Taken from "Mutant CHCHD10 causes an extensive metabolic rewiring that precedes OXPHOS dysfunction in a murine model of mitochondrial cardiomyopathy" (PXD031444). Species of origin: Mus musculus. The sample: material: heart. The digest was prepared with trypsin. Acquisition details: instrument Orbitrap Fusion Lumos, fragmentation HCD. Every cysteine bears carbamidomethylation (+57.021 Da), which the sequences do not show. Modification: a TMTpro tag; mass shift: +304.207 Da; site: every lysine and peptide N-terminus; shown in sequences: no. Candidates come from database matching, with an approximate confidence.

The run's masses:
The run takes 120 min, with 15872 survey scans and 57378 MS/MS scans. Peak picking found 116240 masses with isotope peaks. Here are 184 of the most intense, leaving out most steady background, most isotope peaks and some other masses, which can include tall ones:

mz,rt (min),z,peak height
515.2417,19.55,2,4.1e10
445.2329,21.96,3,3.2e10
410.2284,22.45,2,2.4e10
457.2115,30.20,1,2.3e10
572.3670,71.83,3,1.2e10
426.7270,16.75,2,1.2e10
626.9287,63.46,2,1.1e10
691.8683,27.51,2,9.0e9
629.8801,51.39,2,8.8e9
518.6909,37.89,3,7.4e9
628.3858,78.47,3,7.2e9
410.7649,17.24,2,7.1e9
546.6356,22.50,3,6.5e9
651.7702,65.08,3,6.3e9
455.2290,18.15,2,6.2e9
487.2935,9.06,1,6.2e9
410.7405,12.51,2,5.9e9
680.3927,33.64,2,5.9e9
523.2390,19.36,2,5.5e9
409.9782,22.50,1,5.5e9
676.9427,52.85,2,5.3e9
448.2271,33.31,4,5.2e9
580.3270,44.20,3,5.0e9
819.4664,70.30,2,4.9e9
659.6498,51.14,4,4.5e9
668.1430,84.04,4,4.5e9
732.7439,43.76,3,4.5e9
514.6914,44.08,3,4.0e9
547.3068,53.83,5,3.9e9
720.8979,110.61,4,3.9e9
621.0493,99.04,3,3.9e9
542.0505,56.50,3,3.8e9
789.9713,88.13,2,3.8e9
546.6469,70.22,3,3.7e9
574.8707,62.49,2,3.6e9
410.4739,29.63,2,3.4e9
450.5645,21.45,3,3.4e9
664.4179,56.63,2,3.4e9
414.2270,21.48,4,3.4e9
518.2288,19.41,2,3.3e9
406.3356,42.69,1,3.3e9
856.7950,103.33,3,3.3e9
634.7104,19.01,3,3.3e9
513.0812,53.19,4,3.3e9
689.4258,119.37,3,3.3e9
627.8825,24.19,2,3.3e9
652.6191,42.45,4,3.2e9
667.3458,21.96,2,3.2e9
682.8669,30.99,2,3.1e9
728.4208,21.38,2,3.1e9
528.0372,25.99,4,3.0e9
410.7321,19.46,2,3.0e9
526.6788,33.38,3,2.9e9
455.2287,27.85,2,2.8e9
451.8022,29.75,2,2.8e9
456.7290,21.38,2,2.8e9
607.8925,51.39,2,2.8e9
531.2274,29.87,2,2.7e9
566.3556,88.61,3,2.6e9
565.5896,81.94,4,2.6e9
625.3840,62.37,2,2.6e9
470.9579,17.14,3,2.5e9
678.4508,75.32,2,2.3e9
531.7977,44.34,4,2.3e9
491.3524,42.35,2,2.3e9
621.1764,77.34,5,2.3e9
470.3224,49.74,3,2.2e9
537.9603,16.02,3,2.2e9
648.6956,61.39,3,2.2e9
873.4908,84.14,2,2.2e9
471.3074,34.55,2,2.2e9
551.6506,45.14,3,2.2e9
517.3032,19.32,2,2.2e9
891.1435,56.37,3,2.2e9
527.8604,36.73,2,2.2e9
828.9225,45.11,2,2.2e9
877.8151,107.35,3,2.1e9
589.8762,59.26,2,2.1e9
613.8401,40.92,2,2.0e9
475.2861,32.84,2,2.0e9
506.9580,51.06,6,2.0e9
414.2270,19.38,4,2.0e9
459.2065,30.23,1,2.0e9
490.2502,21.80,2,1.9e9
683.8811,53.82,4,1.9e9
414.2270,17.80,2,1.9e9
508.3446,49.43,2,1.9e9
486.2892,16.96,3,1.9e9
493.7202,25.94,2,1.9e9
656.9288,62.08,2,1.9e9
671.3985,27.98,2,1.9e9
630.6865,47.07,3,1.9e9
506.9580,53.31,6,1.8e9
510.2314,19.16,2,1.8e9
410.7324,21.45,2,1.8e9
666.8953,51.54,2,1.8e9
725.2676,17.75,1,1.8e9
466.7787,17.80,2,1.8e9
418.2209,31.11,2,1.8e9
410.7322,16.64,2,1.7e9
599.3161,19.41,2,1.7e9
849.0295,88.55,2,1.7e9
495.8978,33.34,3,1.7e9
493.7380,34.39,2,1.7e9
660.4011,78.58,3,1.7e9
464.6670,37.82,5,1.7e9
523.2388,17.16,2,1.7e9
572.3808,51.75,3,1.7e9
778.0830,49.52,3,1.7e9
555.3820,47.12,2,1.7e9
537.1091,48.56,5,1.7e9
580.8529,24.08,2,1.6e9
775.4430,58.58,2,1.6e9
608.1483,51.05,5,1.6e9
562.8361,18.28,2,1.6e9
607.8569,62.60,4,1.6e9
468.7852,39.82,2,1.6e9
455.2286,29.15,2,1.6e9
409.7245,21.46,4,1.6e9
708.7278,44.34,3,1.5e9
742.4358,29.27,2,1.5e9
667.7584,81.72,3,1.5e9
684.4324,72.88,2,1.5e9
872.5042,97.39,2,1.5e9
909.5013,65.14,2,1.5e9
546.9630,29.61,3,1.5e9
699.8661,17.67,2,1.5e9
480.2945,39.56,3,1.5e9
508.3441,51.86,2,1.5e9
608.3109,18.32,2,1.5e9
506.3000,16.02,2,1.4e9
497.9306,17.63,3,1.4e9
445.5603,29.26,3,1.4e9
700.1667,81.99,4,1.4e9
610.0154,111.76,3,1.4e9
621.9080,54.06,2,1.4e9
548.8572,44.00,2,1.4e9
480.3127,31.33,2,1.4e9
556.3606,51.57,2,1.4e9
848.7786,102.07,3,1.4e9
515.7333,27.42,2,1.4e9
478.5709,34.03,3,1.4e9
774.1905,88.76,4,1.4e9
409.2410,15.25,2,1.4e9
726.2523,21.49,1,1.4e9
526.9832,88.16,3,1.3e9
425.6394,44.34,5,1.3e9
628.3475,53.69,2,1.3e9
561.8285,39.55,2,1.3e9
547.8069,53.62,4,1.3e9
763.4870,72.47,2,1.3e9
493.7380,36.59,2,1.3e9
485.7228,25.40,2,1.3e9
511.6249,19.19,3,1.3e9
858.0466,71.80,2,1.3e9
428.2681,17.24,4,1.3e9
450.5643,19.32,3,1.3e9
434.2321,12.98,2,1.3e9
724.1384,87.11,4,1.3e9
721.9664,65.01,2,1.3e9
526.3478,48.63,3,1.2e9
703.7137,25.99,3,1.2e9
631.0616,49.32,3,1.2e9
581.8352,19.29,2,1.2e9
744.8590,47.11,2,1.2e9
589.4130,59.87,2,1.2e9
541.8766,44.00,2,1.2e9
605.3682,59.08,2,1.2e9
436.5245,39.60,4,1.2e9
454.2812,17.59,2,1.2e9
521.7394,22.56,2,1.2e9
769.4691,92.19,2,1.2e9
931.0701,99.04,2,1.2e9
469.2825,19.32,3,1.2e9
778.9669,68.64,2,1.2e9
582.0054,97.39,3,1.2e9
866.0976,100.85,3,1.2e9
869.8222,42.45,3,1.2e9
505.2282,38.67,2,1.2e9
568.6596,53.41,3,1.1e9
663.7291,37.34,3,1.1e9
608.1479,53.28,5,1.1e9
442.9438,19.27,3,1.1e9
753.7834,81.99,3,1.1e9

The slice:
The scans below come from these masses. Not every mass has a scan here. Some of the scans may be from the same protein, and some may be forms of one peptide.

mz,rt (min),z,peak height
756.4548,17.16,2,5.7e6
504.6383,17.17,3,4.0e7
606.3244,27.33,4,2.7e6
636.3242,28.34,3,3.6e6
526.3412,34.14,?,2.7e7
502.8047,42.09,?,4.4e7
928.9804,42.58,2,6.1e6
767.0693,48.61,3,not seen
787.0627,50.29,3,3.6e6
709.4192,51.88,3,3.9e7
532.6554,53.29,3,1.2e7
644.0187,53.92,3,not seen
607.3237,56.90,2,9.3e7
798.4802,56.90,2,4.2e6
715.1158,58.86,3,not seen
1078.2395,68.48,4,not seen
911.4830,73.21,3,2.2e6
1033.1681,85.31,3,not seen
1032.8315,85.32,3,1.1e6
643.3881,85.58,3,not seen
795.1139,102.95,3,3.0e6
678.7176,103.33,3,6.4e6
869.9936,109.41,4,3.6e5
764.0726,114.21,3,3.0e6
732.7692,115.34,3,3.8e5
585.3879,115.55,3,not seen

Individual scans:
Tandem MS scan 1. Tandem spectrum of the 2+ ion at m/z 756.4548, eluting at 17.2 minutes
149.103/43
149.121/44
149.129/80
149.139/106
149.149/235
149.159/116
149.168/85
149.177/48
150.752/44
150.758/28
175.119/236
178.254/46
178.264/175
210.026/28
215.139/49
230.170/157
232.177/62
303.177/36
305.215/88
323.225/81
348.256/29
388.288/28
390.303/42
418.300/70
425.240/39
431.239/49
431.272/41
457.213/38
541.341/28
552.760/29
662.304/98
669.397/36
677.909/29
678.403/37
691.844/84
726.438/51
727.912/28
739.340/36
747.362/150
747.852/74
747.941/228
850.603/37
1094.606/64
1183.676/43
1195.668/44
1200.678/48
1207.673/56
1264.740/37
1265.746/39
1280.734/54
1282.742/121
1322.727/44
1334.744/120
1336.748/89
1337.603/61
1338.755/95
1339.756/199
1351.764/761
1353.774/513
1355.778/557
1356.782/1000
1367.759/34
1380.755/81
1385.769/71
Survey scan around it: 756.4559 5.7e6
Assignments: 175.119 y1 +R, 303.177 y2 +Q, 431.239 y3 +Q, 662.304 y5 +AC, 1094.606 y6 +K, 418.300 b1 +L, 850.603 b2 +K, 541.341 b4++ +AC, 669.397 b6++ +QQ, 390.303 a1, 747.941 p-NH3++, 305.215 intact tag
Call: LKACQQR
ID confidence: 90%
Source protein: NADH dehydrogenase [ubiquinone] 1 beta subcomplex subunit 10 (Ndufb10, Q9DCS9)

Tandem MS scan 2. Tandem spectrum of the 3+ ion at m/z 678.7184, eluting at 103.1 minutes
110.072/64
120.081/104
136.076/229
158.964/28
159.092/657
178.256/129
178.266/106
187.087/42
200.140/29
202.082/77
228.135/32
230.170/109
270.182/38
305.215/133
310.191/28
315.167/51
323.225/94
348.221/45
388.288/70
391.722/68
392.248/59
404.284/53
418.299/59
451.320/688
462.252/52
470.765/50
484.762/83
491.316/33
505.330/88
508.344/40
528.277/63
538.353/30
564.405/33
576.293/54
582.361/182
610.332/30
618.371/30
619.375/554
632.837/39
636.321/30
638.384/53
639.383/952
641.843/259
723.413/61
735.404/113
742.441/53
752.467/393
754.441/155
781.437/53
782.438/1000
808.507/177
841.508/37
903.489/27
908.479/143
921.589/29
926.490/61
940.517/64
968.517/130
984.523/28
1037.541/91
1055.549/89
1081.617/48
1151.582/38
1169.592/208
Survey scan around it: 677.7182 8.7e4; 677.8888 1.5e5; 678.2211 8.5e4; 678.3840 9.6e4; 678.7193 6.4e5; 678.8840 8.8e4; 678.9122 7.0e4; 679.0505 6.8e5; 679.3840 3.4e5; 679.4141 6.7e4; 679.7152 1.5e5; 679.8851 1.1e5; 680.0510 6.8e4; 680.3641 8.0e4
Assignments: 451.320 y1 +K, 582.361 y2 +M, 639.383 y3 +G, 752.467 y4 +L, 392.248 b1 +S, 505.330 b2 +L, 619.375 b3 +N, 782.438 b4 +Y, 968.517 b5 +W, 1055.549 b6 +S, 1169.592 b7 +N, 1037.541 b6-H2O, 1151.582 b7-H2O, 754.441 a4, 940.517 a5, 200.140 int(LN-CO), 202.082 int(SN), 228.135 int(LN), 315.167 int(SNL), 136.076 immonium Y, 159.092 immonium W, 305.215 intact tag
Call: SLNYWSNLLGMK
ID confidence: 99%
Source protein: Glyoxalase domain-containing protein 4 (Glod4, Q9CPV4)

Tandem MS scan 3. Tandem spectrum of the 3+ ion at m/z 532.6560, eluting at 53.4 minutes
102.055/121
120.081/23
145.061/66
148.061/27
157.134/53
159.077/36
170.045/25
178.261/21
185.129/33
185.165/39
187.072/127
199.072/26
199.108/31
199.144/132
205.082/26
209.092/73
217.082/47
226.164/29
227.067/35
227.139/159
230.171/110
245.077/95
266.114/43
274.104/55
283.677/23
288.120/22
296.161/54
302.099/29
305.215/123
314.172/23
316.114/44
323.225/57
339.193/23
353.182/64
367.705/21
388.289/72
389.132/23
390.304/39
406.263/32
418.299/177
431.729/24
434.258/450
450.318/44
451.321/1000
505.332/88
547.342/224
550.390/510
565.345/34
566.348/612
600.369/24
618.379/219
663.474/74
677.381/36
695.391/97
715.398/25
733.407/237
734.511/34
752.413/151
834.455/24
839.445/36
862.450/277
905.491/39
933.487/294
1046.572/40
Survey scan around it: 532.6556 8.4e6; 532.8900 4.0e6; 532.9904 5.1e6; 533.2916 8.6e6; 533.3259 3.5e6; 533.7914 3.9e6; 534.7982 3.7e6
Assignments: 451.321 y1 +K, 226.164 y1++, 550.390 y2 +V, 663.474 y3 +L, 418.299 b1 +L, 547.342 b2 +E, 618.379 b3 +A, 733.407 b4 +D, 933.487 b6 +AE, 1046.572 b7 +L, 600.369 b3-H2O, 715.398 b4-H2O, 390.304 a1, 905.491 a6, 159.077 int(AD-CO), 187.072 int(AD), 296.161 int(AEL-H2O), 314.172 int(AEL), 316.114 int(EAD), 102.055 immonium E, 305.215 intact tag
Call: LEADAELVK
ID confidence: 50%
Competing matches: LEADALEVK (25%)

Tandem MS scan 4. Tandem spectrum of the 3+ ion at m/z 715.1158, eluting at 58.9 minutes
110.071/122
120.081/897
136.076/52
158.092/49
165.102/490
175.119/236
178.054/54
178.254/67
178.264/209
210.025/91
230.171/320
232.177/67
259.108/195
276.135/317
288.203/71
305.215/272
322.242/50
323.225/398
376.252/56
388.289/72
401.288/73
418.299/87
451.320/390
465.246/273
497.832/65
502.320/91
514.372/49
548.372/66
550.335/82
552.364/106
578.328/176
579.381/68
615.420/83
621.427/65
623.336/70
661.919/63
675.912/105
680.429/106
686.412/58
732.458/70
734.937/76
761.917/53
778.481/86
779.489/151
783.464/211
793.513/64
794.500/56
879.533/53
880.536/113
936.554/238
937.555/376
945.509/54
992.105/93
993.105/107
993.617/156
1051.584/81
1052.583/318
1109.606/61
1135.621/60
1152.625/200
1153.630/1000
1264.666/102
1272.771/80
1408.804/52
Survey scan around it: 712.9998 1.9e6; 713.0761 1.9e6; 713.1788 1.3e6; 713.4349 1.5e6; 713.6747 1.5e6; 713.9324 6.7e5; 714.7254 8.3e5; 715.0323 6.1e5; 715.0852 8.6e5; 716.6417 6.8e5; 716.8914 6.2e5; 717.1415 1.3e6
Assignments: 451.320 y1 +K, 579.381 y2 +Q, 680.429 y3 +T, 793.513 y4 +L, 418.299 b1 +L, 497.832 b4++ +KGS, 675.912 b7++ +INE, 732.458 b8++ +L, 305.215 intact tag
Call: LKGSINELTQK
ID confidence: 90%
Source protein: Early endosome antigen 1 (Eea1, Q8BL66)

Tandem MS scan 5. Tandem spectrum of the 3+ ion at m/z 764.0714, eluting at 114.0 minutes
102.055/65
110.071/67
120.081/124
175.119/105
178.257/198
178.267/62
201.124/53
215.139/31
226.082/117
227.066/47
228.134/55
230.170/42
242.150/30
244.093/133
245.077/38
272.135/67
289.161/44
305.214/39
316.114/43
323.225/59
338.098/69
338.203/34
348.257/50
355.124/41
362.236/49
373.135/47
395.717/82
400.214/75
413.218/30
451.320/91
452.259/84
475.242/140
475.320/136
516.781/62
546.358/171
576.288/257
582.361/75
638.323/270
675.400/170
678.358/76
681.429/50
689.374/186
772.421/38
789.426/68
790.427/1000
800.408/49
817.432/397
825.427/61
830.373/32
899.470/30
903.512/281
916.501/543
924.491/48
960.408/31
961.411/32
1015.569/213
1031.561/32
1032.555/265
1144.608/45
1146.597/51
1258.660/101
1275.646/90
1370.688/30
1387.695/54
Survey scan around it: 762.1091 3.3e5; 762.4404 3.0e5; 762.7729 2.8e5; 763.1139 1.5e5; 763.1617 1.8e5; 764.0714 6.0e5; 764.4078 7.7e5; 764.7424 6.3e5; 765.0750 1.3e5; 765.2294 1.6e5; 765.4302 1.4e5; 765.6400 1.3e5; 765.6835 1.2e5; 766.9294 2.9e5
Assignments: 175.119 y1 +R, 289.161 y2 +N, 475.242 y3 +W, 576.288 y4 +T, 689.374 y5 +I, 817.432 y6 +Q, 916.501 y7 +V, 1015.569 y8 +V, 1144.608 y9 +E, 1258.660 y10 +N, 1387.695 y11 +E, 362.236 b1 +G, 475.320 b2 +L, 546.358 b3 +A, 675.400 b4 +E, 790.427 b5 +D, 903.512 b6 +I, 1032.555 b7 +E, 1146.597 b8 +N, 1275.646 b9 +E, 272.135 y2-NH3, 800.408 y6-NH3, 400.214 y6-H2O++, 899.470 y7-NH3, 772.421 b5-H2O, 215.139 int(IT), 226.082 int(EN-H2O), 227.066 int(ED-H2O), 228.134 int(VQ), 242.150 int(QI), 244.093 int(EN), 245.077 int(ED), 316.114 int(AED), 355.124 int(ENE-H2O), 373.135 int(ENE), 102.055 immonium E, 305.214 intact tag
Call: GLAEDIENEVVQITWNR
ID confidence: 99%
Source protein: 116 kDa U5 small nuclear ribonucleoprotein component (Eftud2, O08810)

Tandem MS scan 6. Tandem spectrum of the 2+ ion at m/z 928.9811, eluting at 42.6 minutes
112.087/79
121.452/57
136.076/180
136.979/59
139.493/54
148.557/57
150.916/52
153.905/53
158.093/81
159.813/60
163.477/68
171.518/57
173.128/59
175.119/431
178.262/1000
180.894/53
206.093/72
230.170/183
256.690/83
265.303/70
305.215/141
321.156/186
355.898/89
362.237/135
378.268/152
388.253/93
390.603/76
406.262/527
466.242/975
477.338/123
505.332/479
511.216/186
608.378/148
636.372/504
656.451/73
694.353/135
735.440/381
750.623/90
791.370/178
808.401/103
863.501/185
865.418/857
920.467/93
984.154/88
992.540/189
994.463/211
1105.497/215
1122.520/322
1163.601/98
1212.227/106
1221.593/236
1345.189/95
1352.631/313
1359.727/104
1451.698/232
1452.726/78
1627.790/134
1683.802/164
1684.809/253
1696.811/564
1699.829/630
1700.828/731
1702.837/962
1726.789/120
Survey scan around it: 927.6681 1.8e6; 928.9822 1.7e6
Assignments: 175.119 y1 +R, 466.242 y4 +GAY, 694.353 y6 +VE, 808.401 y7 +N, 865.418 y8 +G, 994.463 y9 +E, 1122.520 y10 +Q, 1221.593 y11 +V, 1352.631 y12 +M, 1451.698 y13 +V, 406.262 b1 +T, 505.332 b2 +V, 636.372 b3 +M, 735.440 b4 +V, 863.501 b5 +Q, 992.540 b6 +E, 1163.601 b8 +GN, 158.093 y1-NH3, 321.156 y2-NH3, 791.370 y7-NH3, 1105.497 y10-NH3, 378.268 a1, 477.338 a2, 608.378 a3, 920.467 p-NH3++, 112.087 immonium R-NH3, 136.076 immonium Y, 305.215 intact tag
Call: TVMVQEGNVEGAYR
ID confidence: 99%
Source protein: Small ribosomal subunit protein bS21m (Mrps21, P58059)

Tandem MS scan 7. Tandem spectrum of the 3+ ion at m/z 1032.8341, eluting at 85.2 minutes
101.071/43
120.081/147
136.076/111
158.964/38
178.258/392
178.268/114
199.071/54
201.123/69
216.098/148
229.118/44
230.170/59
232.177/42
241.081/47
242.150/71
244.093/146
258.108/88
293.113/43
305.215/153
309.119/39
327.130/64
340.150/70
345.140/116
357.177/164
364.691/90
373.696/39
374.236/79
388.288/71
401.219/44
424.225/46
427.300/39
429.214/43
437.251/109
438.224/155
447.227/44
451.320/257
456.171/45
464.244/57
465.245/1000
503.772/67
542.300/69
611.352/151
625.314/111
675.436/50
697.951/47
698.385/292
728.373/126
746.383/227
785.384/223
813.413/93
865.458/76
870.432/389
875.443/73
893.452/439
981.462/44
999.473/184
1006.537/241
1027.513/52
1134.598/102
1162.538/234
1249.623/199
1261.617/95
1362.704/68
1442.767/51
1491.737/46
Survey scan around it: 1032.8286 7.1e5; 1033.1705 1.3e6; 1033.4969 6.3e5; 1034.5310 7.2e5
Assignments: 451.320 y1 +K, 611.352 y2 +C, 698.385 y3 +S, 813.413 y4 +D, 870.432 y5 +G, 999.473 y6 +E, 1162.538 y7 +Y, 1261.617 y8 +V, 465.245 b1 +C, 746.383 b4 +PPS, 893.452 b5 +F, 1006.537 b6 +L, 1134.598 b7 +Q, 1249.623 b8 +D, 1362.704 b9 +I, 1491.737 b10 +E, 981.462 y6-H2O, 728.373 b4-H2O, 875.443 b5-H2O, 437.251 a1, 865.458 a5, 201.123 int(DI-CO), 216.098 int(SQ), 229.118 int(DI), 242.150 int(LQ), 244.093 int(QD), 258.108 int(QE), 293.113 int(YE), 327.130 int(ESQ-H2O), 345.140 int(ESQ), 357.177 int(LQD), 429.214 int(PPSF), 542.300 int(PPSFL), 101.071 immonium Q, 120.081 immonium F, 136.076 immonium Y, 305.215 intact tag
Call: CPPSFLQDIESQEVYEGDSCK
ID confidence: 99%
Source protein: Isoform 3 of Titin (Ttn, A2ASS6-3)

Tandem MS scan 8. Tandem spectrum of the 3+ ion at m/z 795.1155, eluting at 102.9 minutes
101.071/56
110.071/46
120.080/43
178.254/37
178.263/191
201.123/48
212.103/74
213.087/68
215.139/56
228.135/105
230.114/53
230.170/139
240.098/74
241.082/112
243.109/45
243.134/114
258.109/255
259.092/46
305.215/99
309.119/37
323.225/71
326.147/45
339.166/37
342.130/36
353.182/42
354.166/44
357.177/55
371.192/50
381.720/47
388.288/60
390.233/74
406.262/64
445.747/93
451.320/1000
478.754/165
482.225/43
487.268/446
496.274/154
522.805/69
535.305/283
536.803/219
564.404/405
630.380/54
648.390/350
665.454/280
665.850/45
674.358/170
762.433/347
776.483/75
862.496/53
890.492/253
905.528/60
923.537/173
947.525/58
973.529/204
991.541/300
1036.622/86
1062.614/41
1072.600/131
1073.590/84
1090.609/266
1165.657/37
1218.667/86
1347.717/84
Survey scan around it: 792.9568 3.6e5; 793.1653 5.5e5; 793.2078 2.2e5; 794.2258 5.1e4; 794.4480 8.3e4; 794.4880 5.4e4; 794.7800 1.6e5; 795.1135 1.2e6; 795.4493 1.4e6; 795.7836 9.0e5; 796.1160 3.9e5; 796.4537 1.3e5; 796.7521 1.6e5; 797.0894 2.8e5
Assignments: 451.320 y1 +K, 564.404 y2 +L, 665.454 y3 +T, 923.537 y5 +EE, 1036.622 y6 +L, 1165.657 y7 +E, 406.262 b1 +T, 535.305 b2 +E, 648.390 b3 +L, 762.433 b4 +N, 890.492 b5 +Q, 991.541 b6 +T, 1090.609 b7 +V, 1218.667 b8 +Q, 1347.717 b9 +E, 776.483 y4-H2O, 905.528 y5-H2O, 630.380 b3-H2O, 973.529 b6-H2O, 1072.600 b7-H2O, 1073.590 b7-NH3, 862.496 a5, 1062.614 a7, 201.123 int(TV), 212.103 int(QT-H2O), 215.139 int(TL), 228.135 int(LN), 230.114 int(QT), 240.098 int(QE-H2O), 241.082 int(EE-H2O), 243.109 int(NQ), 243.134 int(EL), 258.109 int(QE), 259.092 int(EE), 339.166 int(ELN-H2O), 353.182 int(QEL-H2O), 357.177 int(ELN), 371.192 int(QEL), 101.071 immonium Q, 305.215 intact tag
Call: TELNQTVQELEETLK
ID confidence: 99%
Source protein: Homer protein homolog 1 (Homer1, Q9Z2Y3)

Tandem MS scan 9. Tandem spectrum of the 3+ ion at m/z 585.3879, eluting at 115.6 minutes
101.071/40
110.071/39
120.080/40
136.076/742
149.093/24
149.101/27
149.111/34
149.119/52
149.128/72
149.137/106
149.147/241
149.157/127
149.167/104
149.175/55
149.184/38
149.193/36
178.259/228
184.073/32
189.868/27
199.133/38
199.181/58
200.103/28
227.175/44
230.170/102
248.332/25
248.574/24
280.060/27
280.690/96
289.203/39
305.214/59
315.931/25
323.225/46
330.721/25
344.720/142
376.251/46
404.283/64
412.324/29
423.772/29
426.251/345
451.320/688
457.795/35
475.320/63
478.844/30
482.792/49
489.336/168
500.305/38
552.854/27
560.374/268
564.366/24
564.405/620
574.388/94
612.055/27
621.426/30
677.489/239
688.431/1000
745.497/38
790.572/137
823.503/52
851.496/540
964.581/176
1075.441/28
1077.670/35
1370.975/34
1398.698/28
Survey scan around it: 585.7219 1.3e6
Assignments: 451.320 y1 +K, 564.405 y2 +L, 677.489 y3 +L, 790.572 y4 +L, 376.251 b1 +A, 489.336 b2 +L, 560.374 b3 +A, 688.431 b4 +Q, 851.496 b5 +Y, 964.581 b6 +L, 1077.670 b7 +L, 823.503 a5, 199.181 int(LL-CO), 200.103 int(AQ), 227.175 int(LL), 101.071 immonium Q, 136.076 immonium Y, 305.214 intact tag
Call: ALAQYLLLLK
ID confidence: 99%
Source protein: Peroxisomal membrane protein 2 (Pxmp2, Q5D073)

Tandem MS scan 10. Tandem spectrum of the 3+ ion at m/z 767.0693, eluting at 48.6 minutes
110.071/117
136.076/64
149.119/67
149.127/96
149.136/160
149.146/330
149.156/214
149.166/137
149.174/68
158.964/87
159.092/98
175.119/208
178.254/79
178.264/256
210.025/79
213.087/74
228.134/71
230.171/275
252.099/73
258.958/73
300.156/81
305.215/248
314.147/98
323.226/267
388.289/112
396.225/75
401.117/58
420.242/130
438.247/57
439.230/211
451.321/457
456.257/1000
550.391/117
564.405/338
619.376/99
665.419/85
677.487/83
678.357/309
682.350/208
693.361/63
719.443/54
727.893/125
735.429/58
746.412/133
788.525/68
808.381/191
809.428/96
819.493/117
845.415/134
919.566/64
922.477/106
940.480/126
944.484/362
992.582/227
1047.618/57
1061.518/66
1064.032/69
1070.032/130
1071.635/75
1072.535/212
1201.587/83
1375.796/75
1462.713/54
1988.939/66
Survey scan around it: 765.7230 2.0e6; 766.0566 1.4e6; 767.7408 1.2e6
Assignments: 175.119 y1 +R, 456.257 y4 +PPS, 682.350 y6 +PE, 845.415 y7 +Y, 944.484 y8 +V, 746.412 y10++ +KD, 940.480 y13++ +SWD, 420.242 b1 +D, 693.361 b3 +SW, 808.381 b4 +D, 678.357 b6++ +KD, 727.893 b7++ +V, 809.428 b8++ +Y, 922.477 b10++ +PE, 438.247 y4-H2O, 439.230 y4-NH3, 136.076 immonium Y, 159.092 immonium W, 305.215 intact tag
Call: DSWDKDVYPEPPSR
ID confidence: 99%
Source protein: NADH dehydrogenase [ubiquinone] 1 beta subcomplex subunit 10 (Ndufb10, Q9DCS9)

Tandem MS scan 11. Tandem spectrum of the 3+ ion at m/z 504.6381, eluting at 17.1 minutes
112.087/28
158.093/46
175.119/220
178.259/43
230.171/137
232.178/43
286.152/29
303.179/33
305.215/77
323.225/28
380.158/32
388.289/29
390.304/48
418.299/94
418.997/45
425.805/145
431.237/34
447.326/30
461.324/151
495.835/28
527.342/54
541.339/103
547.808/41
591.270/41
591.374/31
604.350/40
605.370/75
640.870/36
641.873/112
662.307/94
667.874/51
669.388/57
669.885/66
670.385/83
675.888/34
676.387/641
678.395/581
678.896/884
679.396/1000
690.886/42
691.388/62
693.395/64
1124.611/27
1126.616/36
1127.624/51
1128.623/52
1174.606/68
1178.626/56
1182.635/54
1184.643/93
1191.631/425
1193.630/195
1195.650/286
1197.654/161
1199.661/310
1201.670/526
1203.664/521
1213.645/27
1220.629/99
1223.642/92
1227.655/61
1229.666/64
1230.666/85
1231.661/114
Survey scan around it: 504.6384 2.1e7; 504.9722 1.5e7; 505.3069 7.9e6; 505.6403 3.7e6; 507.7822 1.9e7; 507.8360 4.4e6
Same neutral mass as scan 1, in a different charge state and at about the same time. Shared peaks include that scan's b1, b4++, y1, y2, y3 and y5.
Assignments: 175.119 y1 +R, 303.179 y2 +Q, 431.237 y3 +Q, 591.270 y4 +C, 662.307 y5 +A, 547.808 y6++ +K, 418.299 b1 +L, 425.805 b2++ +K, 461.324 b3++ +A, 541.339 b4++ +C, 605.370 b5++ +Q, 158.093 y1-NH3, 286.152 y2-NH3, 390.304 a1, 112.087 immonium R-NH3, 305.215 intact tag
Call: LKACQQR
ID confidence: 90%
Source protein: NADH dehydrogenase [ubiquinone] 1 beta subcomplex subunit 10 (Ndufb10, Q9DCS9)

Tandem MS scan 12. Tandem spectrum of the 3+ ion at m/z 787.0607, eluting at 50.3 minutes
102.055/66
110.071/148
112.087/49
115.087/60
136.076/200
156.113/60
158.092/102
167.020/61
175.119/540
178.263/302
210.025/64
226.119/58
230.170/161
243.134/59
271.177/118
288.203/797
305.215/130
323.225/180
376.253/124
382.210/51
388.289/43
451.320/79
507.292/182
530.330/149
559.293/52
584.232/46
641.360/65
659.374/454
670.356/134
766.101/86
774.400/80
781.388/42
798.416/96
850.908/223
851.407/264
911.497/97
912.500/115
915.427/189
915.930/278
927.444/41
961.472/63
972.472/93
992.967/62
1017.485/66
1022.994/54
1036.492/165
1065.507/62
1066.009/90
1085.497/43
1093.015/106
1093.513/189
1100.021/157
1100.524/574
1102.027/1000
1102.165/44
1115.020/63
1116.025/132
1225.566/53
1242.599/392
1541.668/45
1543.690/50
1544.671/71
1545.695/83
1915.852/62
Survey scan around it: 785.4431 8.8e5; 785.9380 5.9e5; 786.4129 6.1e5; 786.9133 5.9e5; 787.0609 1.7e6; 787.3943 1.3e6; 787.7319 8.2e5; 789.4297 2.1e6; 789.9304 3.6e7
Assignments: 175.119 y1 +R, 288.203 y2 +L, 530.330 y4 +LE, 659.374 y5 +E, 774.400 y6 +D, 1017.485 y8 +NE, 1242.599 y10 +PQ, 781.388 y12++ +YR, 376.253 b1 +A, 507.292 b2 +M, 670.356 b3 +Y, 798.416 b4 +Q, 961.472 b5 +Y, 559.293 b6++ +R, 850.908 b11++, 915.427 b12++ +E, 1036.492 b14++ +LE, 158.092 y1-NH3, 271.177 y2-NH3, 641.360 y5-H2O, 1225.566 y10-NH3, 226.119 int(PQ), 243.134 int(EL), 584.232 int(PQNED), 102.055 immonium E, 112.087 immonium R-NH3, 136.076 immonium Y, 305.215 intact tag, 851.407 b11++ isotope, 915.930 b12++ isotope
Call: AMYQYRPQNEDELELR
ID confidence: 99%
Source protein: Vinexin (Sorbs3, Q9R1Z8)

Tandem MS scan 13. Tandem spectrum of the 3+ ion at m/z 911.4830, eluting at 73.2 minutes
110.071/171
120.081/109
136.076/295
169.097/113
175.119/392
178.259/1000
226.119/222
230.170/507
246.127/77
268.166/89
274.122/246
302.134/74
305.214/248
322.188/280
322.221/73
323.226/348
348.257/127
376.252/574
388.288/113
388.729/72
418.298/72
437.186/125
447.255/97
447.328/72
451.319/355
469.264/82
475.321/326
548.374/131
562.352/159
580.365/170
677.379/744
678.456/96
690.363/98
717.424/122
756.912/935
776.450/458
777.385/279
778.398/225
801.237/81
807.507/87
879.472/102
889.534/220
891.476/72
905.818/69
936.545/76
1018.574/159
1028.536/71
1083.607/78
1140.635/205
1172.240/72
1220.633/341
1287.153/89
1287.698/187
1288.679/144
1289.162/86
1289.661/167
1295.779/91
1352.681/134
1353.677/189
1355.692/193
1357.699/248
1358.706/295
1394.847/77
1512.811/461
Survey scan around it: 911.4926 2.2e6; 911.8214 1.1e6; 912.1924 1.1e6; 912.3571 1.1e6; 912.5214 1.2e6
Assignments: 175.119 y1 +R, 678.456 y3 +AK, 807.507 y4 +E, 936.545 y5 +E, 1083.607 y6 +F, 1140.635 y7 +G, 1287.698 y8 +F, 1512.811 y10 +PQ, 756.912 y10++, 1028.536 y15++, 376.252 b1 +A, 475.321 b2 +V, 562.352 b3 +S, 677.379 b4 +D, 776.450 b5 +V, 889.534 b6 +L, 1018.574 b7 +E, 1220.633 b9 +SD, 348.257 a1, 447.328 a2, 905.818 p-NH3+++, 226.119 int(PQ), 302.134 int(VSD), 120.081 immonium F, 305.214 intact tag
Call: AVSDVLESDPQFGFEEAKR
ID confidence: 99%
Source protein: 4'-phosphopantetheine phosphatase (Pank4, Q80YV4)

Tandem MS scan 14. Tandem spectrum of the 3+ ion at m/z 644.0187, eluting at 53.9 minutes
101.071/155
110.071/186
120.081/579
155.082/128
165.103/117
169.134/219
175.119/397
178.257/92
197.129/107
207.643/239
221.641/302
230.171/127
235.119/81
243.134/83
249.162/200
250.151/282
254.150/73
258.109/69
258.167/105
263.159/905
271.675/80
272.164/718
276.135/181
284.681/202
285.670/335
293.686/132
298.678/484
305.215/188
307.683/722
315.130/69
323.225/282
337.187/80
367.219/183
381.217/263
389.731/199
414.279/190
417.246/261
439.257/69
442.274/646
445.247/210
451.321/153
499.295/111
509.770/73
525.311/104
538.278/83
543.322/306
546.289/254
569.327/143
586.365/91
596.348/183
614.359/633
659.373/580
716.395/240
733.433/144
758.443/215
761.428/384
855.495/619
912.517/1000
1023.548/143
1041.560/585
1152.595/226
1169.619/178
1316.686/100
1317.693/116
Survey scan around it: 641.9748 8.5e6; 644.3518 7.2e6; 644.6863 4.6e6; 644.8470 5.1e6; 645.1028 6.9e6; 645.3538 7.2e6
Assignments: 175.119 y1 +R, 417.246 y3 +LE, 546.289 y4 +E, 659.373 y5 +L, 758.443 y6 +V, 855.495 y7 +P, 912.517 y8 +G, 1041.560 y9 +E, 1169.619 y10 +Q, 1316.686 y11 +F, 442.274 b1 +H, 221.641 b1++, 543.322 b2 +T, 272.164 b2++, 614.359 b3 +A, 307.683 b3++, 761.428 b4 +F, 381.217 b4++, 445.247 b5++ +Q, 509.770 b6++ +E, 538.278 b7++ +G, 1023.548 y9-H2O, 1152.595 y10-NH3, 525.311 b2-H2O, 263.159 b2-H2O++, 596.348 b3-H2O, 298.678 b3-H2O++, 414.279 a1, 586.365 a3, 733.433 a4, 155.082 int(GP), 169.134 int(PV-CO), 197.129 int(PV), 243.134 int(LE), 254.150 int(GPV), 258.109 int(QE), 276.135 int(FQ), 315.130 int(QEG), 439.257 int(PVLE), 101.071 immonium Q, 110.071 immonium H, 120.081 immonium F, 305.215 intact tag, 1317.693 y11 isotope
Call: HTAFQEGPVLELER
ID confidence: 99%
Source protein: Corrinoid adenosyltransferase MMAB (Mmab, Q9D273)

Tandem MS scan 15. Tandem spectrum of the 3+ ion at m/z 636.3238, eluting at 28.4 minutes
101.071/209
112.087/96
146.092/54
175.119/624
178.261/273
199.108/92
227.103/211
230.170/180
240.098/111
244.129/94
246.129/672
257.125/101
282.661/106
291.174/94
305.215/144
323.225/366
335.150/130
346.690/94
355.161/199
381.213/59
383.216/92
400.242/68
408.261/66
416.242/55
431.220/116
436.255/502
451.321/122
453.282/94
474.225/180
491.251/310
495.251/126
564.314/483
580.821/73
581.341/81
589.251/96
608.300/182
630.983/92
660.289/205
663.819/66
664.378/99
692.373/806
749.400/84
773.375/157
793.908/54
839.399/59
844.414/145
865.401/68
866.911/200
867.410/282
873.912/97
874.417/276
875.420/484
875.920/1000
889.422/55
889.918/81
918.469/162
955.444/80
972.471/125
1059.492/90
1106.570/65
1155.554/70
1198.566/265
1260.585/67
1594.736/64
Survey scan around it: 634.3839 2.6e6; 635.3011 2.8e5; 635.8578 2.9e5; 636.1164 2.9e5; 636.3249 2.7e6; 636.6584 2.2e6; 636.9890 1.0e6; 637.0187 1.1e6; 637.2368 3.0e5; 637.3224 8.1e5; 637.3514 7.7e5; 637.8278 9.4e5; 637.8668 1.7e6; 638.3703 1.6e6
Assignments: 175.119 y1 +R, 491.251 y3 +CR, 246.129 y3++, 431.220 y7++, 495.251 y8++ +Q, 608.300 y10++ +PE, 436.255 b1 +M, 564.314 b2 +Q, 692.373 b3 +Q, 918.469 b5 +PE, 474.225 y3-NH3, 589.251 y4-NH3, 660.289 y5-NH3, 773.375 y6-NH3, 844.414 y7-NH3, 972.471 y8-NH3, 1198.566 y10-NH3, 663.819 y11-NH3++, 408.261 a1, 664.378 a3, 199.108 int(PE-CO), 227.103 int(PE), 257.125 int(QQ), 355.161 int(QPE), 101.071 immonium Q, 112.087 immonium R-NH3, 305.215 intact tag
Call: MQQPEQALADCRR
ID confidence: 99%
Source protein: E3 ubiquitin-protein ligase CHIP (Stub1, Q9WUD1)

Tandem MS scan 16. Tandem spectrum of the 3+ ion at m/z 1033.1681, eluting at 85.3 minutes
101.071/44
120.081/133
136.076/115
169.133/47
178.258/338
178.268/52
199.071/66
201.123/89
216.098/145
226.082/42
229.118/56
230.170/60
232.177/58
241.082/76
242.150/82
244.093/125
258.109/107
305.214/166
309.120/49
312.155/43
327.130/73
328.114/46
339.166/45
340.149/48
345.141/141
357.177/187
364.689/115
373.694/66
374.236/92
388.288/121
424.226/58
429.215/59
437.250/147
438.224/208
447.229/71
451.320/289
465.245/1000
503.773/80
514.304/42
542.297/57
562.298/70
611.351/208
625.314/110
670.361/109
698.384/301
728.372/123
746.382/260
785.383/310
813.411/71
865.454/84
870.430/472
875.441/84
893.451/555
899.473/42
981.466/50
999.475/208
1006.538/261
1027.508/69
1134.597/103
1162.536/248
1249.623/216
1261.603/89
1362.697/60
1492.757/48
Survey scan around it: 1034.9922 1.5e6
Assignments: 451.320 y1 +K, 611.351 y2 +C, 698.384 y3 +S, 813.411 y4 +D, 870.430 y5 +G, 999.475 y6 +E, 1162.536 y7 +Y, 1261.603 y8 +V, 465.245 b1 +C, 562.298 b2 +P, 746.382 b4 +PS, 893.451 b5 +F, 1006.538 b6 +L, 1134.597 b7 +Q, 1249.623 b8 +D, 1362.697 b9 +I, 981.466 y6-H2O, 728.372 b4-H2O, 875.441 b5-H2O, 437.250 a1, 865.454 a5, 201.123 int(DI-CO), 216.098 int(SQ), 229.118 int(DI), 242.150 int(LQ), 244.093 int(QD), 258.109 int(QE), 327.130 int(ESQ-H2O), 345.141 int(ESQ), 357.177 int(LQD), 429.215 int(PPSF), 542.297 int(PPSFL), 670.361 int(PPSFLQ), 101.071 immonium Q, 120.081 immonium F, 136.076 immonium Y, 305.214 intact tag
Call: CPPSFLQDIESQEVYEGDSCK as its M+1 isotope
ID confidence: 99%
Source protein: Isoform 3 of Titin (Ttn, A2ASS6-3)

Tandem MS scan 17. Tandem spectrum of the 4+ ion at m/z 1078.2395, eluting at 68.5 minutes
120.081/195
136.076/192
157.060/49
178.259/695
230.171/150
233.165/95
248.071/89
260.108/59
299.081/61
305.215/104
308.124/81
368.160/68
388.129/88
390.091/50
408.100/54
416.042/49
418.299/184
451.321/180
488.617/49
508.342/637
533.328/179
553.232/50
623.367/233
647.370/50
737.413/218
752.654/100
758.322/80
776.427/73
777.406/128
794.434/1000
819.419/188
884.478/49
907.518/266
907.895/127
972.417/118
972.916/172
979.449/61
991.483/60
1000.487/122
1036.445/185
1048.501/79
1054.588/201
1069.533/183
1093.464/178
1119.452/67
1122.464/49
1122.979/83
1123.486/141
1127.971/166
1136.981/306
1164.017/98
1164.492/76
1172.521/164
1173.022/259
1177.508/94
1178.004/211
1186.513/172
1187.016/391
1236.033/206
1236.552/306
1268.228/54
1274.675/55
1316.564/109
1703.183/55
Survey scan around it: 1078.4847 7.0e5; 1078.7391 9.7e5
Assignments: 451.321 y1 +K, 508.342 y2 +G, 623.367 y3 +D, 737.413 y4 +N, 794.434 y5 +G, 907.518 y6 +L, 1054.588 y7 +F, 1274.675 y9 +GY, 418.299 b1 +L, 533.328 b2 +D, 647.370 b3 +N, 819.419 b5 +GD, 979.449 b6 +C, 907.895 b12++, 972.417 b13++ +E, 1036.445 b14++ +Q, 1093.464 b15++ +N, 1136.981 b16++ +S, 1186.513 b17++ +V, 776.427 y5-H2O, 777.406 y5-NH3, 1127.971 b16-H2O++, 1177.508 b17-H2O++, 1178.004 b17-NH3++, 248.071 int(CS), 260.108 int(VC), 308.124 int(SGY), 368.160 int(GYF), 390.091 int(CSC-H2O), 408.100 int(CSC), 120.081 immonium F, 136.076 immonium Y, 305.215 intact tag, 972.916 b13++ isotope, 1187.016 b17++ isotope
Call: LDNGDCDQFCREEQNSVVCSCASGYFLGNDGK
ID confidence: 99%
Source protein: Coagulation factor X (F10, O88947)

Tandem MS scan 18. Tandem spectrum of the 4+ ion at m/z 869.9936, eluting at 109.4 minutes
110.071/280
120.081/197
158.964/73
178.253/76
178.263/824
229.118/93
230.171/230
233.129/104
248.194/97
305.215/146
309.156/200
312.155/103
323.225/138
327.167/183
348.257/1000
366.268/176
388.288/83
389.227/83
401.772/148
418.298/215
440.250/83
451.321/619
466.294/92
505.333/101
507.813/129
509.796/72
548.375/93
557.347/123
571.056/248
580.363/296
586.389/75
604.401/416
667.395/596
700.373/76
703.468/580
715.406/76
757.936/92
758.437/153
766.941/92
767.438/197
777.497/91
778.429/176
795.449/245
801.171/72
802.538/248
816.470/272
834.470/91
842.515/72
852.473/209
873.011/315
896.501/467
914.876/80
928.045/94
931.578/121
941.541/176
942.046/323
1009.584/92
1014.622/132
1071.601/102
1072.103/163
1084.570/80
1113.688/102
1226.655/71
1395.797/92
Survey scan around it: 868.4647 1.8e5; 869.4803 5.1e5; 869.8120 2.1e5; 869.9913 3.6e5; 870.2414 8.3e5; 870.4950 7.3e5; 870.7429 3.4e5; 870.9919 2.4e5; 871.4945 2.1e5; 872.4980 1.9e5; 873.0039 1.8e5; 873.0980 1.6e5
Assignments: 451.321 y1 +K, 580.363 y2 +E, 667.395 y3 +S, 795.449 y4 +Q, 896.501 y5 +T, 1009.584 y6 +I, 418.298 b1 +I, 505.333 b2 +S, 604.401 b3 +V, 703.468 b4 +V, 802.538 b5 +V, 931.578 b6 +E, 1395.797 b10, 766.941 b11++ +H, 816.470 b12++ +V, 873.011 b13++ +L, 941.541 b14++ +H, 1071.601 b16++ +PY, 778.429 y4-NH3, 389.227 y4-H2O++, 586.389 b3-H2O, 1014.622 b7-H2O, 1113.688 b8-H2O, 757.936 b11-H2O++, 229.118 int(VE), 309.156 int(PTQ-H2O), 327.167 int(PTQ), 440.250 int(PTQI), 110.071 immonium H, 305.215 intact tag, 758.437 b11-H2O++ isotope, 942.046 b14++ isotope, 1072.103 b16++ isotope
Call: ISVVVETVYTHVLHPYPTQITQSEK
ID confidence: 99%
Source protein: Dolichyl-diphosphooligosaccharide--protein glycosyltransferase subunit 1 (Rpn1, Q91YQ5)

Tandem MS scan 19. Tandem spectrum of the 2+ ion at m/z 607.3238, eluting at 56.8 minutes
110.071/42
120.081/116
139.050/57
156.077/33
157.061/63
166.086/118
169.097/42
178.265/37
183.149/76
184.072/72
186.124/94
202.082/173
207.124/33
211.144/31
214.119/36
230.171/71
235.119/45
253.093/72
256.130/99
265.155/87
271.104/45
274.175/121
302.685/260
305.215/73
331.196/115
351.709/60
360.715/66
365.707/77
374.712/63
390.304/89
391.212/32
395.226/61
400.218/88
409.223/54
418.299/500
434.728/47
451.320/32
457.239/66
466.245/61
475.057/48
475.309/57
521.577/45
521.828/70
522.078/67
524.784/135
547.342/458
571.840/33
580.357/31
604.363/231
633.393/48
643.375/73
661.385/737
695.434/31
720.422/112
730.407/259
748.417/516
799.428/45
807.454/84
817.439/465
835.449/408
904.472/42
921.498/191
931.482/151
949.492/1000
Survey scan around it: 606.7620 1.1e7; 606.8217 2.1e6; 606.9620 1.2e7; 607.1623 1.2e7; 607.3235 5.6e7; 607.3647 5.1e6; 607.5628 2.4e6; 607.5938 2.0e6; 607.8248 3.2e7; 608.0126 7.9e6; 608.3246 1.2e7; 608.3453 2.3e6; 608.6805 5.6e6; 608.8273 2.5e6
Assignments: nothing assigned
Call: not identified

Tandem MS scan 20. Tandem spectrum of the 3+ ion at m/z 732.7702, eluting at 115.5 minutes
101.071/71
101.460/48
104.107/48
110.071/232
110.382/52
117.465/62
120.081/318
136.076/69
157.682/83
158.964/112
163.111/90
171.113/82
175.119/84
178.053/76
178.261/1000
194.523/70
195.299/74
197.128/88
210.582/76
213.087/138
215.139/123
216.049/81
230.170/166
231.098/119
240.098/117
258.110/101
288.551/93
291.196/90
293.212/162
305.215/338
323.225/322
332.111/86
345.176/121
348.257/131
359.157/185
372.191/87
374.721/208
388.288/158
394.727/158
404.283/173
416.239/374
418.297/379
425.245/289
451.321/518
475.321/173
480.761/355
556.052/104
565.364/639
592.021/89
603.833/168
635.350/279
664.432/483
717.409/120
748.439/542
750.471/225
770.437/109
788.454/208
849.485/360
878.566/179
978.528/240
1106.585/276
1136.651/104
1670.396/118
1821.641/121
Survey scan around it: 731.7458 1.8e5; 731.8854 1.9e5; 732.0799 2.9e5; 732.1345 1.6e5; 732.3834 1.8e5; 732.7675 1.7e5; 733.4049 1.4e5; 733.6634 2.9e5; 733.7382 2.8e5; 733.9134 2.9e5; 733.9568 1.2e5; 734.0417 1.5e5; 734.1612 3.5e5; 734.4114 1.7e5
Assignments: 451.321 y1 +K, 565.364 y2 +N, 664.432 y3 +V, 878.566 y5 +TL, 404.283 b1 +V, 475.321 b2 +A, 635.350 b3 +C, 748.439 b4 +I, 849.485 b5 +T, 978.528 b6 +E, 1106.585 b7 +Q, 359.157 int(TEQ), 101.071 immonium Q, 305.215 intact tag
Call: VACITEQVLTLVNK
ID confidence: 99%
Source protein: Dolichyl-diphosphooligosaccharide--protein glycosyltransferase subunit 1 (Rpn1, Q91YQ5)

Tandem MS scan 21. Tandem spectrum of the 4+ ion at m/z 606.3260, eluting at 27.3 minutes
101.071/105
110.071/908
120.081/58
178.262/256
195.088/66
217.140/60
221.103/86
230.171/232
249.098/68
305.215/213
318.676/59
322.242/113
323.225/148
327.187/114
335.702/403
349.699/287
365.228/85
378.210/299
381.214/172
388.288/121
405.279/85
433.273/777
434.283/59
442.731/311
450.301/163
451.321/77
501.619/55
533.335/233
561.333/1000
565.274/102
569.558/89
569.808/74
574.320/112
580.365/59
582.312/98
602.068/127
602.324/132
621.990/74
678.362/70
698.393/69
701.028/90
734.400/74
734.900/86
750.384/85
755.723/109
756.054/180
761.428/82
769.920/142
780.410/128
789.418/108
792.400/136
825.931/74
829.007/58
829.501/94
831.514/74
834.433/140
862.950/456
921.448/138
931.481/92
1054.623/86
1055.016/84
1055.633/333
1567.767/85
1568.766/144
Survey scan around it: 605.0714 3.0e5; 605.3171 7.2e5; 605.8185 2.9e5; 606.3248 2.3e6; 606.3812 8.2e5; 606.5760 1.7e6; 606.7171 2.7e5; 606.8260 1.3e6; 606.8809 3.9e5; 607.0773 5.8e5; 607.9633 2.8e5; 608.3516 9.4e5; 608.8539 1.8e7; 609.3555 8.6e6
Assignments: 565.274 y4, 678.362 y5 +I, 792.400 y6 +N, 921.448 y7 +E, 734.400 y9++ +NK, 769.920 y10++ +A, 834.433 y11++ +E, 862.950 y12++ +G, 931.481 y13++ +H, 433.273 b1 +Q, 561.333 b2 +Q, 698.393 b3 +H, 349.699 b3++, 378.210 b4++ +G, 442.731 b5++ +E, 582.312 b10+++, 825.931 y11-NH3++, 405.279 a1, 533.335 a2, 602.068 p-NH3++++, 195.088 int(HG), 101.071 immonium Q, 110.071 immonium H, 120.081 immonium F, 305.215 intact tag, 602.324 p-NH3++++ isotope, 734.900 y9++ isotope
Call: QQHGEANKENIRQDF
ID confidence: 99%
Source protein: Pre-mRNA-splicing factor SPF27 (Bcas2, Q9D287)

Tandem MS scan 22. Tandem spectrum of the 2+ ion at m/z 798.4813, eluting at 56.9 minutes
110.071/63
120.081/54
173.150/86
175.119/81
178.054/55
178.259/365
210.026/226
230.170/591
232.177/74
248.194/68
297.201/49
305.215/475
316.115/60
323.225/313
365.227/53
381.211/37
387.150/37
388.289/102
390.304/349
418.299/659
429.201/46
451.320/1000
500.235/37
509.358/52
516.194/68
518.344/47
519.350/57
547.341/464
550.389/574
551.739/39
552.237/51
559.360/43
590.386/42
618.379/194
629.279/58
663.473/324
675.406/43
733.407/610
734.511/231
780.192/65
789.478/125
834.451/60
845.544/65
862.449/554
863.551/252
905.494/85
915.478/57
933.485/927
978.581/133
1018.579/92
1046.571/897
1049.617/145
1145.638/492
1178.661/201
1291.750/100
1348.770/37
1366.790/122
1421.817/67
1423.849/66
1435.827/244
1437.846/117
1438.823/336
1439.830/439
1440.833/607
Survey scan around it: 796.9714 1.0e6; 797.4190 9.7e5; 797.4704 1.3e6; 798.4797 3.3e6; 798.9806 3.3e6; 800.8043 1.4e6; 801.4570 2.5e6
Assignments: 451.320 y1 +K, 550.389 y2 +V, 663.473 y3 +L, 863.551 y5 +AE, 978.581 y6 +D, 1049.617 y7 +A, 1178.661 y8 +E, 418.299 b1 +L, 547.341 b2 +E, 618.379 b3 +A, 733.407 b4 +D, 933.485 b6 +AE, 1046.571 b7 +L, 1145.638 b8 +V, 845.544 y5-H2O, 915.478 b6-H2O, 390.304 a1, 519.350 a2, 590.386 a3, 905.494 a6, 1018.579 a7, 789.478 p-H2O++, 316.115 int(EAD), 387.150 int(EADA), 429.201 int(DAEL), 305.215 intact tag
Call: LEADAELVK
ID confidence: 75%

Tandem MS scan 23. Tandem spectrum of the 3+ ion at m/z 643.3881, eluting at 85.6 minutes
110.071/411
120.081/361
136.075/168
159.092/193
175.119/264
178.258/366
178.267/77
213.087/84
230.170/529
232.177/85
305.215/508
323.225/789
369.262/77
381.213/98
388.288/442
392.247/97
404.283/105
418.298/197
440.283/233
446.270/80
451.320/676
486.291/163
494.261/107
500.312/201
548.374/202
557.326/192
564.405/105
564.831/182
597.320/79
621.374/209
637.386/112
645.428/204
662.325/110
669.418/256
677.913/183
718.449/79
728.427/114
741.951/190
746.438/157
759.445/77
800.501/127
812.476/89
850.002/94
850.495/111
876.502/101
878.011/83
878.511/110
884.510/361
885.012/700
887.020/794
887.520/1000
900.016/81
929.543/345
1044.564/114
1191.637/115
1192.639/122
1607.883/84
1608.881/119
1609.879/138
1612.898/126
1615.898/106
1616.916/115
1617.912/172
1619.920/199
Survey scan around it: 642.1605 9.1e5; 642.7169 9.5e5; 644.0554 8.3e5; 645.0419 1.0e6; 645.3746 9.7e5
Assignments: 175.119 y1 +R, 446.270 y4 +LAS, 800.501 y7 +LLQ, 929.543 y8 +E, 1044.564 y9 +D, 1191.637 y10 +F, 369.262 b1++ +K, 500.312 b3++ +FD, 564.831 b4++ +E, 621.374 b5++ +L, 677.913 b6++ +L, 741.951 b7++ +Q, 637.386 p-H2O+++, 120.081 immonium F, 305.215 intact tag, 1192.639 y10 isotope
Call: KFDELLQLASR
ID confidence: 99%
Source protein: 4'-phosphopantetheine phosphatase (Pank4, Q80YV4)

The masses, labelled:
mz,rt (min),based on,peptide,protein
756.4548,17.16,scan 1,LKACQQR,Ndufb10
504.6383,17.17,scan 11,LKACQQR,Ndufb10
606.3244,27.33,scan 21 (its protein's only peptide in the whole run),QQHGEANKENIRQDF,Bcas2 (rests on one peptide)
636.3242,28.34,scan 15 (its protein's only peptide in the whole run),MQQPEQALADCRR,Stub1 (rests on one peptide)
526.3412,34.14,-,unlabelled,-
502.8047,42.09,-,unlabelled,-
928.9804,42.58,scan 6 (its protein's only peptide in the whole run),TVMVQEGNVEGAYR,Mrps21 (rests on one peptide)
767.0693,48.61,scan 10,DSWDKDVYPEPPSR,Ndufb10
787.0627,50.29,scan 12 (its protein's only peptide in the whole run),AMYQYRPQNEDELELR,Sorbs3 (rests on one peptide)
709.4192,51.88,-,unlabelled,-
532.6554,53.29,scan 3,LEADAELVK (uncertain),-
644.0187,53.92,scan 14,HTAFQEGPVLELER,Mmab
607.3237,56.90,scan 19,unlabelled,-
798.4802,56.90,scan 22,LEADAELVK (uncertain),-
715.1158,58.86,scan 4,LKGSINELTQK,Eea1
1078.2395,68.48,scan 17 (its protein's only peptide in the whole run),LDNGDCDQFCREEQNSVVCSCASGYFLGNDGK,F10 (rests on one peptide)
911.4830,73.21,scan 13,AVSDVLESDPQFGFEEAKR,Pank4
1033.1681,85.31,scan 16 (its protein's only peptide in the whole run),CPPSFLQDIESQEVYEGDSCK as its M+1 isotope,Ttn (rests on one peptide)
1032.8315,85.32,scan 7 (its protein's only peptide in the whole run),CPPSFLQDIESQEVYEGDSCK,Ttn (rests on one peptide)
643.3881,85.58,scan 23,KFDELLQLASR,Pank4
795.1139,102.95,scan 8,TELNQTVQELEETLK,Homer1
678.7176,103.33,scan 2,SLNYWSNLLGMK,Glod4
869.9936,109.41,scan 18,ISVVVETVYTHVLHPYPTQITQSEK,Rpn1
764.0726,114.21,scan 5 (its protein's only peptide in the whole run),GLAEDIENEVVQITWNR,Eftud2 (rests on one peptide)
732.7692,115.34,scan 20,VACITEQVLTLVNK,Rpn1
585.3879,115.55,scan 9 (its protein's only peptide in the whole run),ALAQYLLLLK,Pxmp2 (rests on one peptide)

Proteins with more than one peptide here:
- Scans 1, 10 and 11: 2 peptides of NADH dehydrogenase [ubiquinone] 1 beta subcomplex subunit 10 (Ndufb10, Q9DCS9). These scans cover residues 3-16 and 110-116 of its 176 residues.
- Scans 13 and 23: 2 peptides of 4'-phosphopantetheine phosphatase (Pank4, Q80YV4). These scans cover residues 234-244 and 573-591 of its 820 residues.
- Scans 18 and 20: 2 peptides of Dolichyl-diphosphooligosaccharide--protein glycosyltransferase subunit 1 (Rpn1, Q91YQ5). These scans cover residues 128-152 and 476-489 of its 608 residues.